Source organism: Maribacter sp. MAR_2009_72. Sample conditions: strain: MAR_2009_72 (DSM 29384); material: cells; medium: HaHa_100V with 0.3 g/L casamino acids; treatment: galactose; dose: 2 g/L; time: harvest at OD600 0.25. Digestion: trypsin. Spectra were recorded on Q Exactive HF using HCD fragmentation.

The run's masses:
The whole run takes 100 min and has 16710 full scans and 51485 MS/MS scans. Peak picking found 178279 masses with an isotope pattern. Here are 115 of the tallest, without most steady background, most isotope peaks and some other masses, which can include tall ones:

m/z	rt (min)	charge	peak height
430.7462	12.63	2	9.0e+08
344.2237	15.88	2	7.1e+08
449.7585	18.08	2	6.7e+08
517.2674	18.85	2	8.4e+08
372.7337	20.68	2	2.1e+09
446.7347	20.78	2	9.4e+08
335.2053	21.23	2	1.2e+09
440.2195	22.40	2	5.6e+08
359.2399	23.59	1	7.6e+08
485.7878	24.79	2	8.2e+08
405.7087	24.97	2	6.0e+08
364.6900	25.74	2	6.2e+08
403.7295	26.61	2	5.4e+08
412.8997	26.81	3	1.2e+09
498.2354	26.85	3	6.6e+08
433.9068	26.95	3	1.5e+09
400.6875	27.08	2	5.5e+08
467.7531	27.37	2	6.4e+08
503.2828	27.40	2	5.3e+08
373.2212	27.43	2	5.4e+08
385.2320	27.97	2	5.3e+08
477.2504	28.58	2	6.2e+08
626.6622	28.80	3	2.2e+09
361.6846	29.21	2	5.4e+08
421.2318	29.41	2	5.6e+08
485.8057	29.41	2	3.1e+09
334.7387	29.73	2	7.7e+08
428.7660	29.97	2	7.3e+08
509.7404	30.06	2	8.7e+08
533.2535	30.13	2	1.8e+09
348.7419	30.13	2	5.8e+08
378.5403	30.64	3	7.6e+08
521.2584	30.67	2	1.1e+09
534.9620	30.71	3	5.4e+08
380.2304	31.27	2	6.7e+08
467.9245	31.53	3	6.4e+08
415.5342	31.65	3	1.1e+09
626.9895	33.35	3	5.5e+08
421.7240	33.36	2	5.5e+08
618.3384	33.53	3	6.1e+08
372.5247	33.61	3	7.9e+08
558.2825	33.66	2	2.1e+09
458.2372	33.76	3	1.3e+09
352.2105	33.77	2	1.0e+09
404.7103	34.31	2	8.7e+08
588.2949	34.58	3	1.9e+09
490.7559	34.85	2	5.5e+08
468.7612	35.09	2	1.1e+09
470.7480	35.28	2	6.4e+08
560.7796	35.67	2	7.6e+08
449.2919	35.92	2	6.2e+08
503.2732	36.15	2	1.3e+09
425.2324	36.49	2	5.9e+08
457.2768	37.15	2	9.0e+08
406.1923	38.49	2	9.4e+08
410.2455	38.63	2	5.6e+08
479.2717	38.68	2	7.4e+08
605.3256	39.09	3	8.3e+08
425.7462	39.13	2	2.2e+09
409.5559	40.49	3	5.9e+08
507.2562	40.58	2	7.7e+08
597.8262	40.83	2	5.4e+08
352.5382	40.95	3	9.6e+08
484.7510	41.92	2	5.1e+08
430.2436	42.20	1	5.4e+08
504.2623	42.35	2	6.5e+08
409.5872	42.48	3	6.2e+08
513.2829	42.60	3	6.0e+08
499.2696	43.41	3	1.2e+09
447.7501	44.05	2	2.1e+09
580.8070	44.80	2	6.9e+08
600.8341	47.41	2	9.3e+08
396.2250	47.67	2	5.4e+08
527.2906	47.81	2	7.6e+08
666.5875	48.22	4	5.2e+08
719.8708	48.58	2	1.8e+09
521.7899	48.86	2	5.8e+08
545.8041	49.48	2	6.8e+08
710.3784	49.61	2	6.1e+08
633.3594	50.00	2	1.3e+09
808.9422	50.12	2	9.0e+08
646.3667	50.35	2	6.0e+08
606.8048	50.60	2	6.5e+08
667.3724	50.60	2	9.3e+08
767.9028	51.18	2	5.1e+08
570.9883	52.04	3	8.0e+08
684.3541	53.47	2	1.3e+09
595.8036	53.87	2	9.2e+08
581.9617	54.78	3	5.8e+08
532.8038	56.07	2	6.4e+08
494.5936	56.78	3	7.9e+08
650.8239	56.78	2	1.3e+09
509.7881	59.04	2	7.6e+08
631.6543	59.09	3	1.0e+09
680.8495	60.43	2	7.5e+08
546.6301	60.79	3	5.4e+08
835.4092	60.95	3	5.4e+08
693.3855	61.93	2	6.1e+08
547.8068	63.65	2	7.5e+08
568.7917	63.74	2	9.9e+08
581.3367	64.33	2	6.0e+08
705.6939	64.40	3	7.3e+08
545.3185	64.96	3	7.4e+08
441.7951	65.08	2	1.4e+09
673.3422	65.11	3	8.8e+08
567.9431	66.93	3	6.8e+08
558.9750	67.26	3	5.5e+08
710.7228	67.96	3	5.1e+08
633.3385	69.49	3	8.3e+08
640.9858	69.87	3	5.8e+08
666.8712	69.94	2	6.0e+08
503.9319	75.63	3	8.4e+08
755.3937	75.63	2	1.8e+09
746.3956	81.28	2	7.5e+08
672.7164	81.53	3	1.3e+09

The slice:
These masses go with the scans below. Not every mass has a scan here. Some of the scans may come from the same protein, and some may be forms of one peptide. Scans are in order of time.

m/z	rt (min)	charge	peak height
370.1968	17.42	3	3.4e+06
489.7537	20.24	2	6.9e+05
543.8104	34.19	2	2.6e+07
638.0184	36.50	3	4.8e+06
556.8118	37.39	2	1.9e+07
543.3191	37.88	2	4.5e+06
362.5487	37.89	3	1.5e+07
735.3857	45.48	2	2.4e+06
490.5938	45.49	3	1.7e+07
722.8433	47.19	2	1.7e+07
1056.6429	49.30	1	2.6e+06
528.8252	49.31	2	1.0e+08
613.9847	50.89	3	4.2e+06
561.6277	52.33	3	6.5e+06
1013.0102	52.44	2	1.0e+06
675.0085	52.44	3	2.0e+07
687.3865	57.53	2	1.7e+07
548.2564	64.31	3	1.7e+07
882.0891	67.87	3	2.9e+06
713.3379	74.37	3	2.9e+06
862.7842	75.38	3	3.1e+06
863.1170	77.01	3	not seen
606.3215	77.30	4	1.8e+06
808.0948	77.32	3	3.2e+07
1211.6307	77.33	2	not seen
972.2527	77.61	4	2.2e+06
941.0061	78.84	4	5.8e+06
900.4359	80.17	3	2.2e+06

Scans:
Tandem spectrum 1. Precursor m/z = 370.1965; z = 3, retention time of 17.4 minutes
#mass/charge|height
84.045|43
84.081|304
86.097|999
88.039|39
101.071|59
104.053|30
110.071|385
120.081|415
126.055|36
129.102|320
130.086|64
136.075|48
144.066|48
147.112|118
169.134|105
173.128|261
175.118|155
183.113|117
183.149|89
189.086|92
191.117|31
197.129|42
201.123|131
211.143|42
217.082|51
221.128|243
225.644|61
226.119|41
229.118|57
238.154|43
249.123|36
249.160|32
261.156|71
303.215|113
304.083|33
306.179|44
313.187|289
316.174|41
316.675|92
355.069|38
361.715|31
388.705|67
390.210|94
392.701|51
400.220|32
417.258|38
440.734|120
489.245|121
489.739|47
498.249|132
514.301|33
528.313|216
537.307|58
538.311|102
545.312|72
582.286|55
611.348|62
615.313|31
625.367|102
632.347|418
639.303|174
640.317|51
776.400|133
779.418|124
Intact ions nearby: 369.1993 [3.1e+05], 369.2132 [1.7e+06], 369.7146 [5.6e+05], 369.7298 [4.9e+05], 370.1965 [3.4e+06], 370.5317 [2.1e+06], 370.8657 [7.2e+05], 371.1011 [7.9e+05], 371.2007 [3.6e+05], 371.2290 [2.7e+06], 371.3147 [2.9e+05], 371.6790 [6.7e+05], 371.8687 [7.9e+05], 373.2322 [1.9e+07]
Fragment annotation: 175.12 [y1], 303.22 [y2], 417.26 [y3], 545.31 [y4], 632.35 [y5], 316.68 [y5++], 779.42 [y6], 390.21 [y6++], 440.73 [y7++], 498.25 [y8++], 229.12 [b2], 615.31 [y5-NH3], 489.25 [y8-H2O++], 489.74 [y8-NH3++], 201.12 [a2], 189.09 [internal DT-CO], 217.08 [internal DT], 221.13 [internal TF-CO], 249.12 [internal TF], 84.05 [immonium Q-NH3], 84.08 [immonium K-NH3], 86.10 [immonium L/I], 88.04 [immonium D], 101.07 [immonium Q], 120.08 [immonium F]
Candidate: LDTFSQNKR, 99%

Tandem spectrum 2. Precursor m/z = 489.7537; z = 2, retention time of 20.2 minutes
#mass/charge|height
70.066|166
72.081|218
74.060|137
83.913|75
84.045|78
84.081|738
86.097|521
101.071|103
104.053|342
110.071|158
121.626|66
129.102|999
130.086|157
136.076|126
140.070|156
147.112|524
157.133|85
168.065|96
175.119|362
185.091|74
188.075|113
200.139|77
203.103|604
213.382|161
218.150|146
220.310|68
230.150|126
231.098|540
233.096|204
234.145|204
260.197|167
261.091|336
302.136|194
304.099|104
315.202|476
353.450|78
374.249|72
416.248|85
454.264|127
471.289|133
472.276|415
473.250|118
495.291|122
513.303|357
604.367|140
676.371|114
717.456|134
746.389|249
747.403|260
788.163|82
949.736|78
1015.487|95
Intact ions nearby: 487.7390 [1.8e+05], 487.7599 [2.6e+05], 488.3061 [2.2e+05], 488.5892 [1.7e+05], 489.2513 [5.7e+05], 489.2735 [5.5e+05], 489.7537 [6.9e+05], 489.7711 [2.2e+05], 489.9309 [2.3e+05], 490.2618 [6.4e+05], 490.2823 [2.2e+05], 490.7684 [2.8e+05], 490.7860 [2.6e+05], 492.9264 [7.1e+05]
Fragment annotation: 147.11 [y1], 218.15 [y2], 315.20 [y3], 416.25 [y4], 513.30 [y5], 676.37 [y6], 747.40 [y7], 231.10 [b2], 302.14 [b3], 129.10 [y1-H2O], 130.09 [y1-NH3], 200.14 [y2-H2O], 495.29 [y5-H2O], 74.06 [a1], 203.10 [a2], 70.07 [immonium P], 84.05 [immonium E-H2O], 84.08 [immonium K-NH3], 136.08 [immonium Y]
Candidate: TEAYPTPAK selected as M+1, 99%

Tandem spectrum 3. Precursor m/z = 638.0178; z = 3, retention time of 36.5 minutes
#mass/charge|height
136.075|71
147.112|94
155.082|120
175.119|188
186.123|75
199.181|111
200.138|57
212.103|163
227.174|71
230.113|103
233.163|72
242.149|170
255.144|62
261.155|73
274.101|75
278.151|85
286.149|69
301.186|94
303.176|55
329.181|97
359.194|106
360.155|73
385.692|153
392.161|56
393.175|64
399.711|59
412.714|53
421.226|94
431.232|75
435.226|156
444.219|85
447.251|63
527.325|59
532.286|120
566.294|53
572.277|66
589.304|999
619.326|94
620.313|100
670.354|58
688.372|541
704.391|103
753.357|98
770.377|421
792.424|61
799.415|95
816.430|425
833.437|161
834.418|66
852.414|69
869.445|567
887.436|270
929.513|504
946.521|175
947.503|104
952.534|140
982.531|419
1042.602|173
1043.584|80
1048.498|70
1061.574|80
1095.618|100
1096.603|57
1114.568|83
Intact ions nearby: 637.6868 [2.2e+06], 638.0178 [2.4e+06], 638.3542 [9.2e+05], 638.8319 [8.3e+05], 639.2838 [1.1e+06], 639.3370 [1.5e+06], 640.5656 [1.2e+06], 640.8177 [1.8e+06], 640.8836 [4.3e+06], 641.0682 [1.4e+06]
Fragment annotation: 175.12 [y1], 303.18 [y2], 431.23 [y3], 532.29 [y4], 589.30 [y5], 688.37 [y6], 816.43 [y7], 929.51 [y8], 1042.60 [y9], 200.14 [b2], 770.38 [b7], 385.69 [b7++], 869.45 [b8], 435.23 [b8++], 982.53 [b9], 1095.62 [b10], 286.15 [y2-NH3], 572.28 [y5-NH3], 399.71 [y7-H2O++], 753.36 [b7-NH3], 852.41 [b8-NH3], 199.18 [internal IL-CO], 212.10 [internal TQ-H2O], 227.17 [internal IL], 230.11 [internal TQ], 242.15 [internal LQ]
Candidate: KAVQDNNVILQVGTQQR selected as M+1, 99%

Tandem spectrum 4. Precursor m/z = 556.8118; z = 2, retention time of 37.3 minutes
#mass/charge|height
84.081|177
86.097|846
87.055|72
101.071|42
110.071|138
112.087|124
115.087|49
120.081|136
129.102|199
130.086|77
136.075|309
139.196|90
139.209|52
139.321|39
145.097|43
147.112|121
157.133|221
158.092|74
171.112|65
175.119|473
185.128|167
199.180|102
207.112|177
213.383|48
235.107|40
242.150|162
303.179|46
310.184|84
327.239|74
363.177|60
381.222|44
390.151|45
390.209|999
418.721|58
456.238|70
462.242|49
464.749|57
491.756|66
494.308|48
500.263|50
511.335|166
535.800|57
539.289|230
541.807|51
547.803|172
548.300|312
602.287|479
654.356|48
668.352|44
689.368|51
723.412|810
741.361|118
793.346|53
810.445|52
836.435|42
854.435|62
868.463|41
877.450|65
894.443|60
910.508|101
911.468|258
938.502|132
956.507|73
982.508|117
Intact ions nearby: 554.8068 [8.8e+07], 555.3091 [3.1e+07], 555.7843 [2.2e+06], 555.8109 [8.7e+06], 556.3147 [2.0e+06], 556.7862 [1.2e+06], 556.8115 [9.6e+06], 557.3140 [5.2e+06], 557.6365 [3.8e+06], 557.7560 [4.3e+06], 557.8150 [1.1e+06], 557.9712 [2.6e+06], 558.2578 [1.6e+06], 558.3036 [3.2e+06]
Fragment annotation: 175.12 [y1], 303.18 [y2], 390.21 [y3], 602.29 [y5], 464.75 [y8++], 500.26 [y9++], 185.13 [b2], 242.15 [b3], 511.34 [b5], 723.41 [b7], 810.45 [b8], 938.50 [b9], 158.09 [y1-NH3], 741.36 [y6-NH3], 911.47 [y8-NH3], 456.24 [y8-NH3++], 982.51 [y9-NH3], 491.76 [y9-NH3++], 494.31 [b5-NH3], 157.13 [a2], 910.51 [a9], 547.80 [precursor-H2O++], 548.30 [precursor-NH3++], 171.11 [internal GL], 86.10 [immonium L/I], 101.07 [immonium Q], 112.09 [immonium R-NH3]
Candidate: LAGLRPDSQR, 99%

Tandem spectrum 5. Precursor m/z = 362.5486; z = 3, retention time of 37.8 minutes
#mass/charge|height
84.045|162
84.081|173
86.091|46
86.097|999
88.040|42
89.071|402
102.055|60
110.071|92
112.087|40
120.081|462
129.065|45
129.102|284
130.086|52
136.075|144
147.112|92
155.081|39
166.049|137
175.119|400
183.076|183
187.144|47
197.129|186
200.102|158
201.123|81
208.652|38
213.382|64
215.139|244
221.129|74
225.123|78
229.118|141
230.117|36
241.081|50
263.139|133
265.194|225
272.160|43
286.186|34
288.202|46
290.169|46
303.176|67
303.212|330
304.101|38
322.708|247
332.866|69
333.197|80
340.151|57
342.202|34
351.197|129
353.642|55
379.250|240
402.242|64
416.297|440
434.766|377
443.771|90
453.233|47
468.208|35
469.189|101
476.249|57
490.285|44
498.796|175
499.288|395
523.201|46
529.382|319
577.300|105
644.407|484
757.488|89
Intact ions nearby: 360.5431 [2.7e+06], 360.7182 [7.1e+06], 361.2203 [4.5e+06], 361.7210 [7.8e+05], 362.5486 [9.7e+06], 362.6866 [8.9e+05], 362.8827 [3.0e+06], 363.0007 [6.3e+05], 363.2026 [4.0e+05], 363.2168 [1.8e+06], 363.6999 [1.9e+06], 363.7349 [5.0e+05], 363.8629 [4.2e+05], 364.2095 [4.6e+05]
Fragment annotation: 175.12 [y1], 303.21 [y2], 416.30 [y3], 208.65 [y3++], 529.38 [y4], 265.19 [y4++], 644.41 [y5], 322.71 [y5++], 757.49 [y6], 379.25 [y6++], 443.77 [y7++], 200.10 [b2], 286.19 [y2-NH3], 434.77 [y7-H2O++], 498.80 [y8-H2O++], 499.29 [y8-NH3++], 183.08 [b2-NH3], 201.12 [internal LD-CO], 229.12 [internal LD], 342.20 [internal LDL], 84.05 [immonium E-H2O], 84.08 [immonium K-NH3], 86.10 [immonium L/I], 88.04 [immonium D], 102.06 [immonium E], 112.09 [immonium R-NH3]
Candidate: AQELDLLKR, 95%; or AQEIDLLKR, 5%

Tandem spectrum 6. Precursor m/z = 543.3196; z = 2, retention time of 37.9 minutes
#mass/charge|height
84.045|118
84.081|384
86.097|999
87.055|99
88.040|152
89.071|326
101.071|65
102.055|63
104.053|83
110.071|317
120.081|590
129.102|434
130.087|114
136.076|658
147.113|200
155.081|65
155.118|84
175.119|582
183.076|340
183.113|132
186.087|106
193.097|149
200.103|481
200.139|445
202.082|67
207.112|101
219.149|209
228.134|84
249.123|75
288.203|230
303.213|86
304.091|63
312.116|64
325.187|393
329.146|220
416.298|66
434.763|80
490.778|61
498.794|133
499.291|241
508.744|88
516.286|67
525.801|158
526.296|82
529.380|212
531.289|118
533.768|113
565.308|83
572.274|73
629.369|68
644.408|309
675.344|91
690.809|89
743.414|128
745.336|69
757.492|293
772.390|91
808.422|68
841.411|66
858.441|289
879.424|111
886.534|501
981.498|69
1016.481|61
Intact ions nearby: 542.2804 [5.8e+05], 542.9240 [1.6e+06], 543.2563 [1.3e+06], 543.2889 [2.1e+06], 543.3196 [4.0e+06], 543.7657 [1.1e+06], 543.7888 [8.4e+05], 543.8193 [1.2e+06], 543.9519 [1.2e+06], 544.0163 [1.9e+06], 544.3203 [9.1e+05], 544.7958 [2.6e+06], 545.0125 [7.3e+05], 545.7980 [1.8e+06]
Same neutral mass as scan 5, at another charge and at about the same time. Recurring here: that scan's b2, y1, y2, y3, y4, y5 and y6.
Fragment annotation: 175.12 [y1], 303.21 [y2], 416.30 [y3], 529.38 [y4], 644.41 [y5], 757.49 [y6], 886.53 [y7], 200.10 [b2], 329.15 [b3], 434.76 [y7-H2O++], 498.79 [y8-H2O++], 499.29 [y8-NH3++], 183.08 [b2-NH3], 312.12 [b3-NH3], 84.05 [immonium E-H2O], 84.08 [immonium K-NH3], 86.10 [immonium L/I], 88.04 [immonium D], 101.07 [immonium Q], 102.06 [immonium E]
Candidate: AQELDLLKR, 95%; or AQEIDLLKR, 5%

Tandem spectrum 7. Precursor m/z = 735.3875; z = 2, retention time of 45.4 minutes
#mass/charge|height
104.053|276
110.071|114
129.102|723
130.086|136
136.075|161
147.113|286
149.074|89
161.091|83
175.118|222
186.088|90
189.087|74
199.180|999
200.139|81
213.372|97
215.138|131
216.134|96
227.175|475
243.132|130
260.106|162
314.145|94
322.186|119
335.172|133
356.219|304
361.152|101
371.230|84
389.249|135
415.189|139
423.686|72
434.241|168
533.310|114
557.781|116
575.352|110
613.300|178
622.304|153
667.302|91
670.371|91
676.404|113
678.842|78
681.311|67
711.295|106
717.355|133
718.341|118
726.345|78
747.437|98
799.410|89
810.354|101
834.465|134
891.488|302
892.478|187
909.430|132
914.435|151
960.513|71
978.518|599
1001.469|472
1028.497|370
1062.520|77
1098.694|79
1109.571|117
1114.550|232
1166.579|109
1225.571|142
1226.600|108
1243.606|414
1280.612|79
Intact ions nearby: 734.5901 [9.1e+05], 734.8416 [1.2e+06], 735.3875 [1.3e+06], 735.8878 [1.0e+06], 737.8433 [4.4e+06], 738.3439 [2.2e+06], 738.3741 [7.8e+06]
Fragment annotation: 147.11 [y1], 335.17 [y3], 434.24 [y4], 533.31 [y5], 670.37 [y6], 799.41 [y7], 914.44 [y8], 1001.47 [y9], 1114.55 [y10], 557.78 [y10++], 1243.61 [y11], 622.30 [y11++], 678.84 [y12++], 227.18 [b2], 356.22 [b3], 129.10 [y1-H2O], 130.09 [y1-NH3], 1225.57 [y11-H2O], 613.30 [y11-H2O++], 199.18 [a2], 215.14 [internal IE-CO], 243.13 [internal IE], 104.05 [immonium M], 110.07 [immonium H]
Candidate: IIELSDEHVVGMK, 99%

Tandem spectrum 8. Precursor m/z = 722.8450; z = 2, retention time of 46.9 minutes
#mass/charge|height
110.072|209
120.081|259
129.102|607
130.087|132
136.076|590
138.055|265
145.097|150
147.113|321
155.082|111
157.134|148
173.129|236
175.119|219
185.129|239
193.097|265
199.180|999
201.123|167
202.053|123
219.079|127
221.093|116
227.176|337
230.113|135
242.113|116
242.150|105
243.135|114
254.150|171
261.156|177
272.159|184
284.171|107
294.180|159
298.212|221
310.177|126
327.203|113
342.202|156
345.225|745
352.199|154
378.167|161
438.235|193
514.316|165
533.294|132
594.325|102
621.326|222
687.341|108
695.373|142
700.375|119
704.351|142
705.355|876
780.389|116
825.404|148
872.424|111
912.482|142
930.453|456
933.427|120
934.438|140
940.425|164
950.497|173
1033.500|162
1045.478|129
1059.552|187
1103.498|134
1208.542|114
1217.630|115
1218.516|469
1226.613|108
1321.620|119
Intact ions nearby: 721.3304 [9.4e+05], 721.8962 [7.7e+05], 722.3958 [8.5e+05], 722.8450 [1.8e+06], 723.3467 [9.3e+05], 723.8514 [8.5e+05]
Fragment annotation: 147.11 [y1], 533.29 [y5], 825.40 [y7], 940.43 [y8], 1103.50 [y9], 1218.52 [y10], 227.18 [b2], 342.20 [b3], 129.10 [y1-H2O], 130.09 [y1-NH3], 199.18 [a2], 136.08 [immonium Y]
Candidate: LIDYDYEASVEK, 99%

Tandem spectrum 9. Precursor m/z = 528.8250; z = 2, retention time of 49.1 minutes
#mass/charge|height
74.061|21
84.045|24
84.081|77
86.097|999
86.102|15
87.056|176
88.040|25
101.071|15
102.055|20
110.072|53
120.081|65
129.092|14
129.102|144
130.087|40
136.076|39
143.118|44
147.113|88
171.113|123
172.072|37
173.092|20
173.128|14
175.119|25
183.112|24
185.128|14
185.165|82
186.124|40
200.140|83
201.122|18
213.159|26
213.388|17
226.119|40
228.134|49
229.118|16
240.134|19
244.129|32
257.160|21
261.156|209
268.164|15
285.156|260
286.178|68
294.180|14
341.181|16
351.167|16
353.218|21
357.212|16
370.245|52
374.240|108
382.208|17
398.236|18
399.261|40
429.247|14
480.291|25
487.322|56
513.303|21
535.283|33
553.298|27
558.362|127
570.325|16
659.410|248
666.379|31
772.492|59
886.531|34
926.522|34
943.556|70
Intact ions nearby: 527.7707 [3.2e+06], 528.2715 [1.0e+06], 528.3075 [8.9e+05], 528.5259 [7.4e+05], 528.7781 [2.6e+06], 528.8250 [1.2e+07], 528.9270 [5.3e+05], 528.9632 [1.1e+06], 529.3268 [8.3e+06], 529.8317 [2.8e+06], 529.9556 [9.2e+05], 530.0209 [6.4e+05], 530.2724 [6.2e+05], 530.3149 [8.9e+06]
Fragment annotation: 147.11 [y1], 261.16 [y2], 374.24 [y3], 487.32 [y4], 558.36 [y5], 659.41 [y6], 772.49 [y7], 886.53 [y8], 943.56 [y9], 171.11 [b2], 285.16 [b3], 398.24 [b4], 570.33 [b6], 129.10 [y1-H2O], 130.09 [y1-NH3], 244.13 [y2-NH3], 357.21 [y3-NH3], 553.30 [b6-NH3], 666.38 [b7-NH3], 143.12 [a2], 257.16 [a3], 370.25 [a4], 172.07 [internal GN], 173.09 [internal TA], 185.13 [internal AL], 200.14 [internal NL-CO], 228.13 [internal NL], 268.16 [internal LTA-H2O], 286.18 [internal LTA], 399.26 [internal LTAL], 74.06 [immonium T], 84.08 [immonium K-NH3], 86.10 [immonium L/I], 87.06 [immonium N]
Candidate: LGNLTALINK, 99%

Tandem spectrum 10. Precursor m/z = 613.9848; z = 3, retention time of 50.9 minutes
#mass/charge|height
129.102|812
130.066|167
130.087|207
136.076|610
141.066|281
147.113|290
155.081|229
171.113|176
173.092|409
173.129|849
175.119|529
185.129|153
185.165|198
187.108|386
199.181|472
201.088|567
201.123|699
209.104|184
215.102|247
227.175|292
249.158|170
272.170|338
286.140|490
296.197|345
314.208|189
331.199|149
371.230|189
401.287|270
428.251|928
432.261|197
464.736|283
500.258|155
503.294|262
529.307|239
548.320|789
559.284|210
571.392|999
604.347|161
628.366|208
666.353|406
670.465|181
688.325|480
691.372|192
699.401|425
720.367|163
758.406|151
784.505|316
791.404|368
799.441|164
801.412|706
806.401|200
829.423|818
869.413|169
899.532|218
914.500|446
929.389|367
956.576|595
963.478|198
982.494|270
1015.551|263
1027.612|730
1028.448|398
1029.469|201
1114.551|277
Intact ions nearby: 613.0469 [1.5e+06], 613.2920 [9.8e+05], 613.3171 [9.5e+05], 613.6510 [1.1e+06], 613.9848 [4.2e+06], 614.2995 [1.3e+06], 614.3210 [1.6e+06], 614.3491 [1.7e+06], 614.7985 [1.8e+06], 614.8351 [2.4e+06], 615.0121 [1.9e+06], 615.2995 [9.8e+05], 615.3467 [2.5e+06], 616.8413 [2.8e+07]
Fragment annotation: 147.11 [y1], 331.20 [y3], 428.25 [y4], 628.37 [y6], 699.40 [y7], 929.39 [b7], 1028.45 [b8], 129.10 [y1-H2O], 130.09 [y1-NH3]
Candidate: NFTHNWEVIAVTPPSK, 90%

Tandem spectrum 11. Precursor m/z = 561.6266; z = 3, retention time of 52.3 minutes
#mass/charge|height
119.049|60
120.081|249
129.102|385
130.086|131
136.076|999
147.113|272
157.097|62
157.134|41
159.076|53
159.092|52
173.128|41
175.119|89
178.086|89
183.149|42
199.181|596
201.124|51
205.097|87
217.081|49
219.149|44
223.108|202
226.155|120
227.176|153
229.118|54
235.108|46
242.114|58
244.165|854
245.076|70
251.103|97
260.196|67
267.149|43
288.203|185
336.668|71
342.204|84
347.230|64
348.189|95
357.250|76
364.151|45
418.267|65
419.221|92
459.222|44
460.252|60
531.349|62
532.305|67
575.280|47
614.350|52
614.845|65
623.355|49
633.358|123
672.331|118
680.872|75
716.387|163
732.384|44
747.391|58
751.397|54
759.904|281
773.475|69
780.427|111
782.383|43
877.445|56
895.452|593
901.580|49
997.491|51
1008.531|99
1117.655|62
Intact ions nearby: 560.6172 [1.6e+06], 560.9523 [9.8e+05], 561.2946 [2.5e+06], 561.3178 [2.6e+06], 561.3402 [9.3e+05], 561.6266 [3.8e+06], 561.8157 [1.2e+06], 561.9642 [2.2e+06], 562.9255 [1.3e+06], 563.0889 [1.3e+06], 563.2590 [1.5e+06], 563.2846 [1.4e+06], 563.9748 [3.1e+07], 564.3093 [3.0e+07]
Fragment annotation: 147.11 [y1], 260.20 [y2], 347.23 [y3], 418.27 [y4], 531.35 [y5], 773.48 [y7], 901.58 [y8], 1117.66 [y10], 623.36 [y11++], 680.87 [y12++], 716.39 [y13++], 759.90 [y14++], 251.10 [b2], 129.10 [y1-H2O], 130.09 [y1-NH3], 201.12 [y4-NH3++], 614.35 [y11-H2O++], 614.85 [y11-NH3++], 751.40 [y14-NH3++], 223.11 [a2], 136.08 [immonium Y]
Candidate: YSADQSEKEILASLK selected as M+1, 99%

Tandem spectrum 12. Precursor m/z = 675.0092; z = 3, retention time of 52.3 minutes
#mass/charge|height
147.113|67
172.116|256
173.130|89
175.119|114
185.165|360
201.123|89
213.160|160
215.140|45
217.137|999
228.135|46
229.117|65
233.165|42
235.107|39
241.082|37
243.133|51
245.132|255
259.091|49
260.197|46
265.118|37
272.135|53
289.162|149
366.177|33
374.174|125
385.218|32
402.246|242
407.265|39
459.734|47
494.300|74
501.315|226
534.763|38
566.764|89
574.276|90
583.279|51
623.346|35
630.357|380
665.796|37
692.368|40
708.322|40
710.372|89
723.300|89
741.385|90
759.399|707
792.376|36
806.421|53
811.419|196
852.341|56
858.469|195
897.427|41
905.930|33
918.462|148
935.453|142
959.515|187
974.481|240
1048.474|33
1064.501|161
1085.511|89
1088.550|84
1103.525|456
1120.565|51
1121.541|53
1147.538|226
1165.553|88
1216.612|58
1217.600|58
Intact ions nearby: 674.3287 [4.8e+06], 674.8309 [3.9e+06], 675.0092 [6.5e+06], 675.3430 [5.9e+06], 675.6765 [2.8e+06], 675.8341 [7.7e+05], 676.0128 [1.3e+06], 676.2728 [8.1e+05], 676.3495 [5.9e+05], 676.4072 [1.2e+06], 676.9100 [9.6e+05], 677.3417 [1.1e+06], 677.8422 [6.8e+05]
Fragment annotation: 175.12 [y1], 289.16 [y2], 402.25 [y3], 501.32 [y4], 630.36 [y5], 759.40 [y6], 858.47 [y7], 959.52 [y8], 1088.55 [y9], 1217.60 [y10], 905.93 [y15++], 213.16 [b2], 692.37 [b6], 806.42 [b7], 935.45 [b8], 1064.50 [b9], 1165.55 [b10], 583.28 [b10++], 272.14 [y2-NH3], 385.22 [y3-NH3], 741.39 [y6-H2O], 897.43 [y15-NH3++], 1147.54 [b10-H2O], 574.28 [b10-H2O++], 185.17 [a2], 173.13 [internal TV-CO], 201.12 [internal TV], 228.14 [internal LN], 229.12 [internal ID], 241.08 [internal EE-H2O], 259.09 [internal EE], 366.18 [internal IDH]
Candidate: VIIDHNNEETVEEVLNR, 99%

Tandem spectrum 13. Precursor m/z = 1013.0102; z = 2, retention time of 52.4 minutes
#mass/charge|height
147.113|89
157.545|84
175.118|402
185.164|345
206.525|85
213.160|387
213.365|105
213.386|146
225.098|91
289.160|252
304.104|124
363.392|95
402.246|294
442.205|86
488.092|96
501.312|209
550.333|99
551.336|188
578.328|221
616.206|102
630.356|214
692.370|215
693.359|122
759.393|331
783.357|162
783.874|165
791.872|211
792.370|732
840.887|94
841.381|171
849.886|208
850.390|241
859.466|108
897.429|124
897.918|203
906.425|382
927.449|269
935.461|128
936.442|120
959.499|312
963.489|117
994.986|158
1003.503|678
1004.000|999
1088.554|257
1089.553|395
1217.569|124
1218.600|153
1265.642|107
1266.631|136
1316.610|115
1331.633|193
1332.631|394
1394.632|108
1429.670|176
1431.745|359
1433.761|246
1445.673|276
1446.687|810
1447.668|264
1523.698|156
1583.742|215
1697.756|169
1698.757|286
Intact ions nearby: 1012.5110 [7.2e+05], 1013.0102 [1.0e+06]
Fragment annotation: 175.12 [y1], 289.16 [y2], 402.25 [y3], 501.31 [y4], 630.36 [y5], 759.39 [y6], 959.50 [y8], 1088.55 [y9], 1331.63 [y11], 1446.69 [y12], 1583.74 [y13], 792.37 [y13++], 1698.76 [y14], 849.89 [y14++], 906.43 [y15++], 213.16 [b2], 578.33 [b5], 693.36 [b6], 936.44 [b8], 1394.63 [b12], 1523.70 [b13], 1429.67 [y12-NH3], 783.36 [y13-H2O++], 840.89 [y14-H2O++], 841.38 [y14-NH3++], 897.43 [y15-H2O++], 897.92 [y15-NH3++], 185.16 [a2], 550.33 [a5], 1003.50 [precursor-H2O++], 1004.00 [precursor-NH3++], 551.34 [a5 isotope], 850.39 [y14++ isotope], 1089.55 [y9 isotope], 1332.63 [y11 isotope]
Candidate: VIIDHN(deam)NEETVEEVLNR selected as M+1, 70%; or VIIDHNN(deam)EETVEEVLNR selected as M+1, 20%

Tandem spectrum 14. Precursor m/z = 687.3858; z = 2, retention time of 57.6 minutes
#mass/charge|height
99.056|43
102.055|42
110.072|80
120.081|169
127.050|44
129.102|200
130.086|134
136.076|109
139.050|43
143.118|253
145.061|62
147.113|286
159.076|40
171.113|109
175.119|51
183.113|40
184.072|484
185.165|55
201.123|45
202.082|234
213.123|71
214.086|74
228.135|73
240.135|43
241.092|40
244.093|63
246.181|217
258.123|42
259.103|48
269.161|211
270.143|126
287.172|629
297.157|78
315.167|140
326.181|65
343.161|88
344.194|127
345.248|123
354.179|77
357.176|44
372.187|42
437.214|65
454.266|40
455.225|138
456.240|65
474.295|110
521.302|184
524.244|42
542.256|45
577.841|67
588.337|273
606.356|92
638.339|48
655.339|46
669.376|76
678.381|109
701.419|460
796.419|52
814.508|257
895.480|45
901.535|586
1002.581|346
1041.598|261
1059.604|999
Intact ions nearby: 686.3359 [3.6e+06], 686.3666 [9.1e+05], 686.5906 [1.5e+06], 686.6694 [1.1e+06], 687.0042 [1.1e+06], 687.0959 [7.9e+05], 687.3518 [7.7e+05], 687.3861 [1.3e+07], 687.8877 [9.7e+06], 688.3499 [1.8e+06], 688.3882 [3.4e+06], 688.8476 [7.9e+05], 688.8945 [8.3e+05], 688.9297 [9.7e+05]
Fragment annotation: 147.11 [y1], 246.18 [y2], 345.25 [y3], 474.30 [y4], 588.34 [y5], 701.42 [y6], 814.51 [y7], 901.54 [y8], 1002.58 [y9], 1059.60 [y10], 145.06 [b2], 202.08 [b3], 315.17 [b4], 372.19 [b5], 129.10 [y1-H2O], 130.09 [y1-NH3], 1041.60 [y10-H2O], 521.30 [y10-H2O++], 577.84 [y11-H2O++], 606.36 [y12-H2O++], 127.05 [b2-H2O], 184.07 [b3-H2O], 297.16 [b4-H2O], 354.18 [b5-H2O], 455.23 [b6-H2O], 542.26 [b7-H2O], 655.34 [b8-H2O], 287.17 [a4], 344.19 [a5], 678.38 [precursor-H2O++], 143.12 [internal GL-CO], 159.08 [internal GT], 171.11 [internal GL], 183.11 [internal SL-H2O], 201.12 [internal SL], 228.14 [internal LN], 244.09 [internal NE], 343.16 [internal NEV], 357.18 [internal LNE], 102.06 [immonium E]
Candidate: GSGLGTSLLNEVVK, 99%

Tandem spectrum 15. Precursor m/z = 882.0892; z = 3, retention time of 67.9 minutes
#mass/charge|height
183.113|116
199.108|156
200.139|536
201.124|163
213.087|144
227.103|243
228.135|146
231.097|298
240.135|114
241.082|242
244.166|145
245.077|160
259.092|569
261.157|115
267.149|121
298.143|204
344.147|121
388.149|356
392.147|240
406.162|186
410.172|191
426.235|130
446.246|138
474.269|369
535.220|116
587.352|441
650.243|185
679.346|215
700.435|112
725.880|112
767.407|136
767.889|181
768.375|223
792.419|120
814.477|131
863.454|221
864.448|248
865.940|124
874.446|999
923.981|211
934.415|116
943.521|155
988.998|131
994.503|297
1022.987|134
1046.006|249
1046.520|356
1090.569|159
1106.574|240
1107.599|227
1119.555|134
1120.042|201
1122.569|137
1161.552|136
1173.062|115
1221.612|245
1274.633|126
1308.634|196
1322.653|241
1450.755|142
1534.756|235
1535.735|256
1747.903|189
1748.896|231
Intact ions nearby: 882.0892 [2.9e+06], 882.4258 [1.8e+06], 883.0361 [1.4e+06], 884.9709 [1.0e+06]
Fragment annotation: no ion series assigned
Candidate: no confident match

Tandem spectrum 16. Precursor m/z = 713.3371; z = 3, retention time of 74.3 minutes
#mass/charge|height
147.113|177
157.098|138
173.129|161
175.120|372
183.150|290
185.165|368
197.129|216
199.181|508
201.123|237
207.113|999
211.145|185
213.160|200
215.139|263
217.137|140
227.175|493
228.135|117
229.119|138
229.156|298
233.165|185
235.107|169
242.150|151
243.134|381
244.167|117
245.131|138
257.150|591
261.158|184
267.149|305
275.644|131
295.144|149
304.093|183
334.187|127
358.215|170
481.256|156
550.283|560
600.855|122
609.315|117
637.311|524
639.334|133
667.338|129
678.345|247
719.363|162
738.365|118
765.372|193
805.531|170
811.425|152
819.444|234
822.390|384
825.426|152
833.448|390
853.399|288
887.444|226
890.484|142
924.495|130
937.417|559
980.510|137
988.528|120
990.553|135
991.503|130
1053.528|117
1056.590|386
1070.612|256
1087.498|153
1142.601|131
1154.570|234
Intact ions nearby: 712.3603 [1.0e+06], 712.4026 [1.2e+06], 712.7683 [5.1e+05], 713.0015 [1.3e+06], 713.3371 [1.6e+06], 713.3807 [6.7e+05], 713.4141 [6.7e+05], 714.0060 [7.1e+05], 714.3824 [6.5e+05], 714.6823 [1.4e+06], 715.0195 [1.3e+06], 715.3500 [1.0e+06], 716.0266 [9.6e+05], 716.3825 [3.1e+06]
Fragment annotation: 175.12 [y1], 550.28 [y4], 275.64 [y4++], 637.31 [y5], 765.37 [y6], 822.39 [y7], 937.42 [y8], 235.11 [b2], 1087.50 [b9], 207.11 [a2], 334.19 [internal PVH], 481.26 [internal FPVH], 667.34 [internal PVHFW]
Candidate: SFPVHFWADLN(deam)GQSPMFR selected as M+1, 90%

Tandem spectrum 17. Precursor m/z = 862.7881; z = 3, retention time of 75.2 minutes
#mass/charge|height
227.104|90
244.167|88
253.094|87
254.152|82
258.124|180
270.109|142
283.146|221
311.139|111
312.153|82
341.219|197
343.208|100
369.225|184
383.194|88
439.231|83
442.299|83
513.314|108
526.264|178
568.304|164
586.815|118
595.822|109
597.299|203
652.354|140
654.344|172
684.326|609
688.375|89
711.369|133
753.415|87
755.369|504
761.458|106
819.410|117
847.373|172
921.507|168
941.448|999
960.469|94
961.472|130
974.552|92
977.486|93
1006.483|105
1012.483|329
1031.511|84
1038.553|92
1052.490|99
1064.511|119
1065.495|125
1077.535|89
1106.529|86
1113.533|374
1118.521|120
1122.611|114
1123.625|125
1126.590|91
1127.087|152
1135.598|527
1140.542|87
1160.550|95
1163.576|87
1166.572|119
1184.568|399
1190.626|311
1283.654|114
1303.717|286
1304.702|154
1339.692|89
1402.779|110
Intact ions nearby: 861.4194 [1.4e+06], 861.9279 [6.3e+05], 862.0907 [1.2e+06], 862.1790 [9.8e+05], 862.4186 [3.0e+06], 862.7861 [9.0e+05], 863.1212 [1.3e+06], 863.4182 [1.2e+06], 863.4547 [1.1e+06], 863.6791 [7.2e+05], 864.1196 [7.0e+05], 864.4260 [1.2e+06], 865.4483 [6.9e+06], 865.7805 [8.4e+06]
Fragment annotation: 439.23 [y3], 526.26 [y4], 597.30 [y5], 684.33 [y6], 755.37 [y7], 941.45 [y8], 1012.48 [y9], 1113.53 [y10], 1184.57 [y11], 442.30 [b4], 974.55 [b10], 1190.63 [b12], 595.82 [b12++], 1303.72 [b13], 652.35 [b13++], 1402.78 [b14], 977.49 [y19-NH3++], 1064.51 [y21-NH3++], 586.82 [b12-H2O++], 258.12 [internal AW]
Candidate: KSILSSGLSTSELVATAWASASTYR, 99%

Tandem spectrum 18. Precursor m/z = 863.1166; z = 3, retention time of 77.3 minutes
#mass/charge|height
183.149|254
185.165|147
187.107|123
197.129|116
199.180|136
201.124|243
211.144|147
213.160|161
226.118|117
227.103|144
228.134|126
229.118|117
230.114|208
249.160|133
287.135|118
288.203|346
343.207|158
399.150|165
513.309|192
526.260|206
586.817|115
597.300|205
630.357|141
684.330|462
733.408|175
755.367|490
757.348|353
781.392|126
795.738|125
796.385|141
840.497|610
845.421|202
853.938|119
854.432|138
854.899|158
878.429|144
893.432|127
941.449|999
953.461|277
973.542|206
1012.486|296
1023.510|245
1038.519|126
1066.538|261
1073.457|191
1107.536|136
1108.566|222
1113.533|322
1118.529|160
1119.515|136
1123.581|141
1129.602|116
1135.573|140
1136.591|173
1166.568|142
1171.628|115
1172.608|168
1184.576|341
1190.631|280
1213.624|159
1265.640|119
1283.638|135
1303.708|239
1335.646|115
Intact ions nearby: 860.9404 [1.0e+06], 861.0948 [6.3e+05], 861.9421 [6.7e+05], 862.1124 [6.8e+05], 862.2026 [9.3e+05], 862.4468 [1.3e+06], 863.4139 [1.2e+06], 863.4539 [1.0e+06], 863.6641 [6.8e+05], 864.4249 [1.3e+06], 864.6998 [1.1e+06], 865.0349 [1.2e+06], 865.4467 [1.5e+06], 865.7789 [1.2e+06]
Fragment annotation: 526.26 [y4], 597.30 [y5], 684.33 [y6], 755.37 [y7], 941.45 [y8], 1012.49 [y9], 1113.53 [y10], 1184.58 [y11], 1283.64 [y12], 1190.63 [b12], 1303.71 [b13], 1166.57 [y11-H2O], 1265.64 [y12-H2O], 1172.61 [b12-H2O], 586.82 [b12-H2O++], 230.11 [internal ASA]
Candidate: KSILSSGLSTSELVATAWASASTYR selected as M+1, 90%

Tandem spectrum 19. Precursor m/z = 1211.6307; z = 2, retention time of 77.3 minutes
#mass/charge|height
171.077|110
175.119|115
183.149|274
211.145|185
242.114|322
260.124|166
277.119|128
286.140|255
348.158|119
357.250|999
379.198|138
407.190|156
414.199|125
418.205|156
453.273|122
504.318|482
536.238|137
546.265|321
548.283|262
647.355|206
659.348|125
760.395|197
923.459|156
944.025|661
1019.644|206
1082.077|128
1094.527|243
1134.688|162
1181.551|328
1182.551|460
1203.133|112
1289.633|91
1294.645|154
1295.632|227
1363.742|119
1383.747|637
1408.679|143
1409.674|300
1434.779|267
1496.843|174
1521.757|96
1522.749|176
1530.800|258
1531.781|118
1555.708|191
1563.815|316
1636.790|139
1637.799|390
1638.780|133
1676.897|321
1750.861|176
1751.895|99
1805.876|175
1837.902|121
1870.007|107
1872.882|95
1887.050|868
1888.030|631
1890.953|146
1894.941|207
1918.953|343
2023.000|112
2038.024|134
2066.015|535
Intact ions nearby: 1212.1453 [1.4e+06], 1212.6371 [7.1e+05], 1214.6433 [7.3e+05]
Fragment annotation: 357.25 [y3], 504.32 [y4], 1019.64 [y8], 1363.74 [y11], 1434.78 [y12], 1563.82 [y13], 1676.90 [y14], 1887.05 [y16], 944.03 [y16++], 1082.08 [y18++], 260.12 [b3], 407.19 [b4], 536.24 [b5], 1805.88 [b16], 1918.95 [b17], 2066.02 [b18], 1870.01 [y16-NH3], 171.08 [b2-H2O], 242.11 [b3-H2O], 379.20 [a4], 1890.95 [a17], 2038.02 [a18], 1203.13 [precursor-NH3++], 183.15 [internal PI-CO], 211.15 [internal PI], 277.12 [internal FE], 348.16 [internal AFE], 453.27 [internal EPIL]
Candidate: STAFEPILEANDDRFVIFPIK, 90%

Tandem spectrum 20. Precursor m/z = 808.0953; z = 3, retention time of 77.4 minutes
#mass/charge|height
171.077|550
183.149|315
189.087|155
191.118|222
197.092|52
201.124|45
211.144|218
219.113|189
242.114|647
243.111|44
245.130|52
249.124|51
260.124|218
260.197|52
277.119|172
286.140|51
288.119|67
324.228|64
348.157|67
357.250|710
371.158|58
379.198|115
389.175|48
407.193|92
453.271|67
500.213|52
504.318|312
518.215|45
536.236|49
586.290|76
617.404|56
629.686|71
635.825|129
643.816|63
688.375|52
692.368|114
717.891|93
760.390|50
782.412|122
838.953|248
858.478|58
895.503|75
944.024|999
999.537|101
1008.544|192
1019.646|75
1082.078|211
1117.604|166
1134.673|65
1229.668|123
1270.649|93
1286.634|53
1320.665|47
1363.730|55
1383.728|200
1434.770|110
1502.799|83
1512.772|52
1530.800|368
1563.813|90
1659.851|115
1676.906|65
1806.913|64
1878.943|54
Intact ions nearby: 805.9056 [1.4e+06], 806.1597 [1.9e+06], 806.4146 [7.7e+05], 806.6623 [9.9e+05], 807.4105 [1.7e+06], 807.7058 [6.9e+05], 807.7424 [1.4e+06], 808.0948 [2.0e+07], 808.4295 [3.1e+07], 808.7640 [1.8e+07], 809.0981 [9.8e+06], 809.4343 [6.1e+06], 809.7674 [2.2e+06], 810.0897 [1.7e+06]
Same neutral mass as scan 19, in a different charge state and at about the same time. The peaks in common include scan 19's y4, y8, y11, y12, y13, y14, y16++ and y18++.
Fragment annotation: 260.20 [y2], 357.25 [y3], 504.32 [y4], 617.40 [y5], 1019.65 [y8], 1134.67 [y9], 1363.73 [y11], 1434.77 [y12], 717.89 [y12++], 1563.81 [y13], 782.41 [y13++], 1676.91 [y14], 838.95 [y14++], 895.50 [y15++], 944.02 [y16++], 1008.54 [y17++], 1082.08 [y18++], 1117.60 [y19++], 189.09 [b2], 260.12 [b3], 407.19 [b4], 536.24 [b5], 999.54 [y17-H2O++], 171.08 [b2-H2O], 242.11 [b3-H2O], 379.20 [a4], 183.15 [internal PI-CO], 191.12 [internal AF-CO], 211.14 [internal PI], 219.11 [internal AF], 245.13 [internal FP], 249.12 [internal FE-CO], 277.12 [internal FE], 324.23 [internal PIL], 348.16 [internal AFE], 453.27 [internal EPIL]
Candidate: STAFEPILEANDDRFVIFPIK, 99%

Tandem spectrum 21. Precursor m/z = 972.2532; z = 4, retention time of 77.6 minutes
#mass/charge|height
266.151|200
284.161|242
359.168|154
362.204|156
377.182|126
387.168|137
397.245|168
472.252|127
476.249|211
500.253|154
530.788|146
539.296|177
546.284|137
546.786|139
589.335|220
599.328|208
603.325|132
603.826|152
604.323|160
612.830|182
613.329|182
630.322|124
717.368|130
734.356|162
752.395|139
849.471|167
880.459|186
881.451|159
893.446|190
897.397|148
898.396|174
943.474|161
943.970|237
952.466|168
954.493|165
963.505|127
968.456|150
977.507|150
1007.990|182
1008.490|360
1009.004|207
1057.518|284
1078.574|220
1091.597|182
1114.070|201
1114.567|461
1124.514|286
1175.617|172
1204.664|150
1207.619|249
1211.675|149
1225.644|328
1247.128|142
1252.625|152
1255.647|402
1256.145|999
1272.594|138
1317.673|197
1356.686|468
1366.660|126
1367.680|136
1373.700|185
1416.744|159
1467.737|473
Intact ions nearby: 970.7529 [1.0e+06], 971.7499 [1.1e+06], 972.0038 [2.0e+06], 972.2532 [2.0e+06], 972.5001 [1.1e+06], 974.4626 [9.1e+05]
Fragment annotation: 362.20 [y3], 476.25 [y4], 589.34 [y5], 752.40 [y6], 880.46 [y8], 1124.51 [y10], 1252.63 [y11], 1366.66 [y12], 734.36 [y13++], 943.47 [y17++], 1007.99 [y18++], 1057.52 [y19++], 1114.07 [y20++], 1255.65 [y23++], 1373.70 [b12], 1078.57 [b20++], 1247.13 [y23-NH3++], 387.17 [b4-NH3], 500.25 [b5-NH3], 599.33 [b6-NH3], 849.47 [b8-NH3], 977.51 [b9-NH3], 539.30 [b10-H2O++], 1225.64 [b11-NH3], 612.83 [b11-H2O++], 613.33 [b11-NH3++], 1356.69 [b12-NH3], 266.15 [internal PSV-H2O], 284.16 [internal PSV], 377.18 [internal QTF], 397.25 [internal PSVL], 943.97 [y17++ isotope], 1008.49 [y18++ isotope], 1114.57 [y20++ isotope], 1256.15 [y23++ isotope]
Candidate: QAGFIVLHQTFMPSVLVETGFLTNKDEGAYLNSQK selected as M+3, 70%; or Q(deam)AGFIVLHQTFMPSVLVETGFLTNKDEGAYLNSQK selected as M+2, 20%

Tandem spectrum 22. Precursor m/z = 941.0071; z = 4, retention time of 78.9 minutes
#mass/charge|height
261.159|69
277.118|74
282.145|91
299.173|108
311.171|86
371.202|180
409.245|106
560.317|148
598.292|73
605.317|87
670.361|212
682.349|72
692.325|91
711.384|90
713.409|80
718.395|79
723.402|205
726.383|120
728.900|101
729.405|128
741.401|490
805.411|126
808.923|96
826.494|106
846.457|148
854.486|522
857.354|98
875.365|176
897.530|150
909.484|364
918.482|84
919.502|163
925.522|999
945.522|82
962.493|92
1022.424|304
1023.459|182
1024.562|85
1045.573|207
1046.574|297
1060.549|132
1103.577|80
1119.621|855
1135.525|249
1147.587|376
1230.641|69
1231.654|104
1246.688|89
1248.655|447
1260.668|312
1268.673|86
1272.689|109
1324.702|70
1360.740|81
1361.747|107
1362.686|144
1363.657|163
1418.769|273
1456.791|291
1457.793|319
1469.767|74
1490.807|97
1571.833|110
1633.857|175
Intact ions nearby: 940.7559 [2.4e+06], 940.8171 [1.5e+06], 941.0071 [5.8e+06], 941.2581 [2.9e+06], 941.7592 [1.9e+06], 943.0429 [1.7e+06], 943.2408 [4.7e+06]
Fragment annotation: 409.25 [y3], 723.40 [y6], 909.48 [y7], 1119.62 [y9], 560.32 [y9++], 1248.66 [y10], 1361.75 [y11], 1418.77 [y12], 1633.86 [y14], 1268.67 [y23++], 670.36 [b6], 741.40 [b7], 371.20 [b7++], 854.49 [b8], 925.52 [b9], 1469.77 [b15], 808.92 [b16++], 1230.64 [y10-H2O], 726.38 [b15-H2O++], 713.41 [a7], 826.49 [a8], 897.53 [a9], 261.16 [internal FI], 299.17 [internal LNA], 711.38 [internal PIWSNI], 1231.65 [y10-H2O isotope]
Candidate: RNATLNAIAPTTSSAFILGQVSQGIEPIWSNIYVK selected as M+1, 90%

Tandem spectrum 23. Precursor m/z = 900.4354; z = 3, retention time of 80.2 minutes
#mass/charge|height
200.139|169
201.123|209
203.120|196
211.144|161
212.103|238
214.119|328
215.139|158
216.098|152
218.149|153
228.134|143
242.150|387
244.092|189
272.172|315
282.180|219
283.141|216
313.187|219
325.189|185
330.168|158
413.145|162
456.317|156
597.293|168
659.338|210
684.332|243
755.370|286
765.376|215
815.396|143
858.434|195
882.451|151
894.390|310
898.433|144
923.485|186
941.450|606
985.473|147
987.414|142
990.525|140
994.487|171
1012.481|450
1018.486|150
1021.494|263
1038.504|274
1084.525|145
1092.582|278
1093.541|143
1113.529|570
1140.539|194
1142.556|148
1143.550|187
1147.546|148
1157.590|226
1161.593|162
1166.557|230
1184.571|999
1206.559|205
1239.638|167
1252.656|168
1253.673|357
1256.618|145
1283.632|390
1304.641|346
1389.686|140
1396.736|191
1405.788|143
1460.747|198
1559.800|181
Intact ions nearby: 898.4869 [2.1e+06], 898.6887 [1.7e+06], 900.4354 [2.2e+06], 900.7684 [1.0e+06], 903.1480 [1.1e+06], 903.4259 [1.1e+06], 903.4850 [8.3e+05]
Fragment annotation: 218.15 [y2], 923.49 [y8], 1038.50 [y9], 214.12 [b2], 313.19 [b3], 1142.56 [b10], 200.14 [y2-H2O], 201.12 [y2-NH3], 1021.49 [y9-NH3], 994.49 [b9-NH3], 1143.55 [b10 isotope]
Candidate: VNVMYAGYLMDGSLFDSNYVEIAK, 50%

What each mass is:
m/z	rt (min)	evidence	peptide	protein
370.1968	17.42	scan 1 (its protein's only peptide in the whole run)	LDTFSQNKR	Acetyltransferase (GNAT) family protein (A0ABY0UY96) (rests on one peptide)
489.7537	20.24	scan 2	TEAYPTPAK selected as M+1	-
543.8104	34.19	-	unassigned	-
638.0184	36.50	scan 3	KAVQDNNVILQVGTQQR selected as M+1	-
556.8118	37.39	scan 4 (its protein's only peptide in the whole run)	LAGLRPDSQR	Carboxypeptidase Q (A0ABU7IXY5) (rests on one peptide)
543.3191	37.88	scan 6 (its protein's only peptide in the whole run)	AQELDLLKR	DUF2130 domain-containing protein (A0ABY0U108) (rests on one peptide)
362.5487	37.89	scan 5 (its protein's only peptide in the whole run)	AQELDLLKR	DUF2130 domain-containing protein (A0ABY0U108) (rests on one peptide)
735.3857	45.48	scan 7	IIELSDEHVVGMK	-
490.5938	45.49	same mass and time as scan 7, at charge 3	IIELSDEHVVGMK	-
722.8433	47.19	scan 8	LIDYDYEASVEK	-
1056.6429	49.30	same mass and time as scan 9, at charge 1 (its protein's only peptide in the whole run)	LGNLTALINK	Carbonic anhydrase family protein (A0ABU7IR74) (rests on one peptide)
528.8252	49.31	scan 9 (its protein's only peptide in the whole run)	LGNLTALINK	Carbonic anhydrase family protein (A0ABU7IR74) (rests on one peptide)
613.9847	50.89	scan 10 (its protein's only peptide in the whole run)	NFTHNWEVIAVTPPSK	Uncharacterized conserved protein YndB, AHSA1/START domain (A0ABY0UV96) (rests on one peptide)
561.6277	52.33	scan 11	YSADQSEKEILASLK selected as M+1	-
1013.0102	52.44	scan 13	VIIDHN(deam)NEETVEEVLNR selected as M+1 (uncertain)	-
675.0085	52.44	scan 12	VIIDHNNEETVEEVLNR	-
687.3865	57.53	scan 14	GSGLGTSLLNEVVK	-
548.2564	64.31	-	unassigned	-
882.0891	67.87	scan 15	unassigned	-
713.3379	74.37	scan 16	SFPVHFWADLN(deam)GQSPMFR selected as M+1	-
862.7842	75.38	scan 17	KSILSSGLSTSELVATAWASASTYR	-
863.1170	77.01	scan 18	KSILSSGLSTSELVATAWASASTYR selected as M+1	-
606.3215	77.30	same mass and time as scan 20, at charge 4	STAFEPILEANDDRFVIFPIK	-
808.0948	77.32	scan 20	STAFEPILEANDDRFVIFPIK	-
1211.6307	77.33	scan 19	STAFEPILEANDDRFVIFPIK	-
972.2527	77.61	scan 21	QAGFIVLHQTFMPSVLVETGFLTNKDEGAYLNSQK selected as M+3 (uncertain)	-
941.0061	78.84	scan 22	RNATLNAIAPTTSSAFILGQVSQGIEPIWSNIYVK selected as M+1	-
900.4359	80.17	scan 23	VNVMYAGYLMDGSLFDSNYVEIAK (uncertain)	-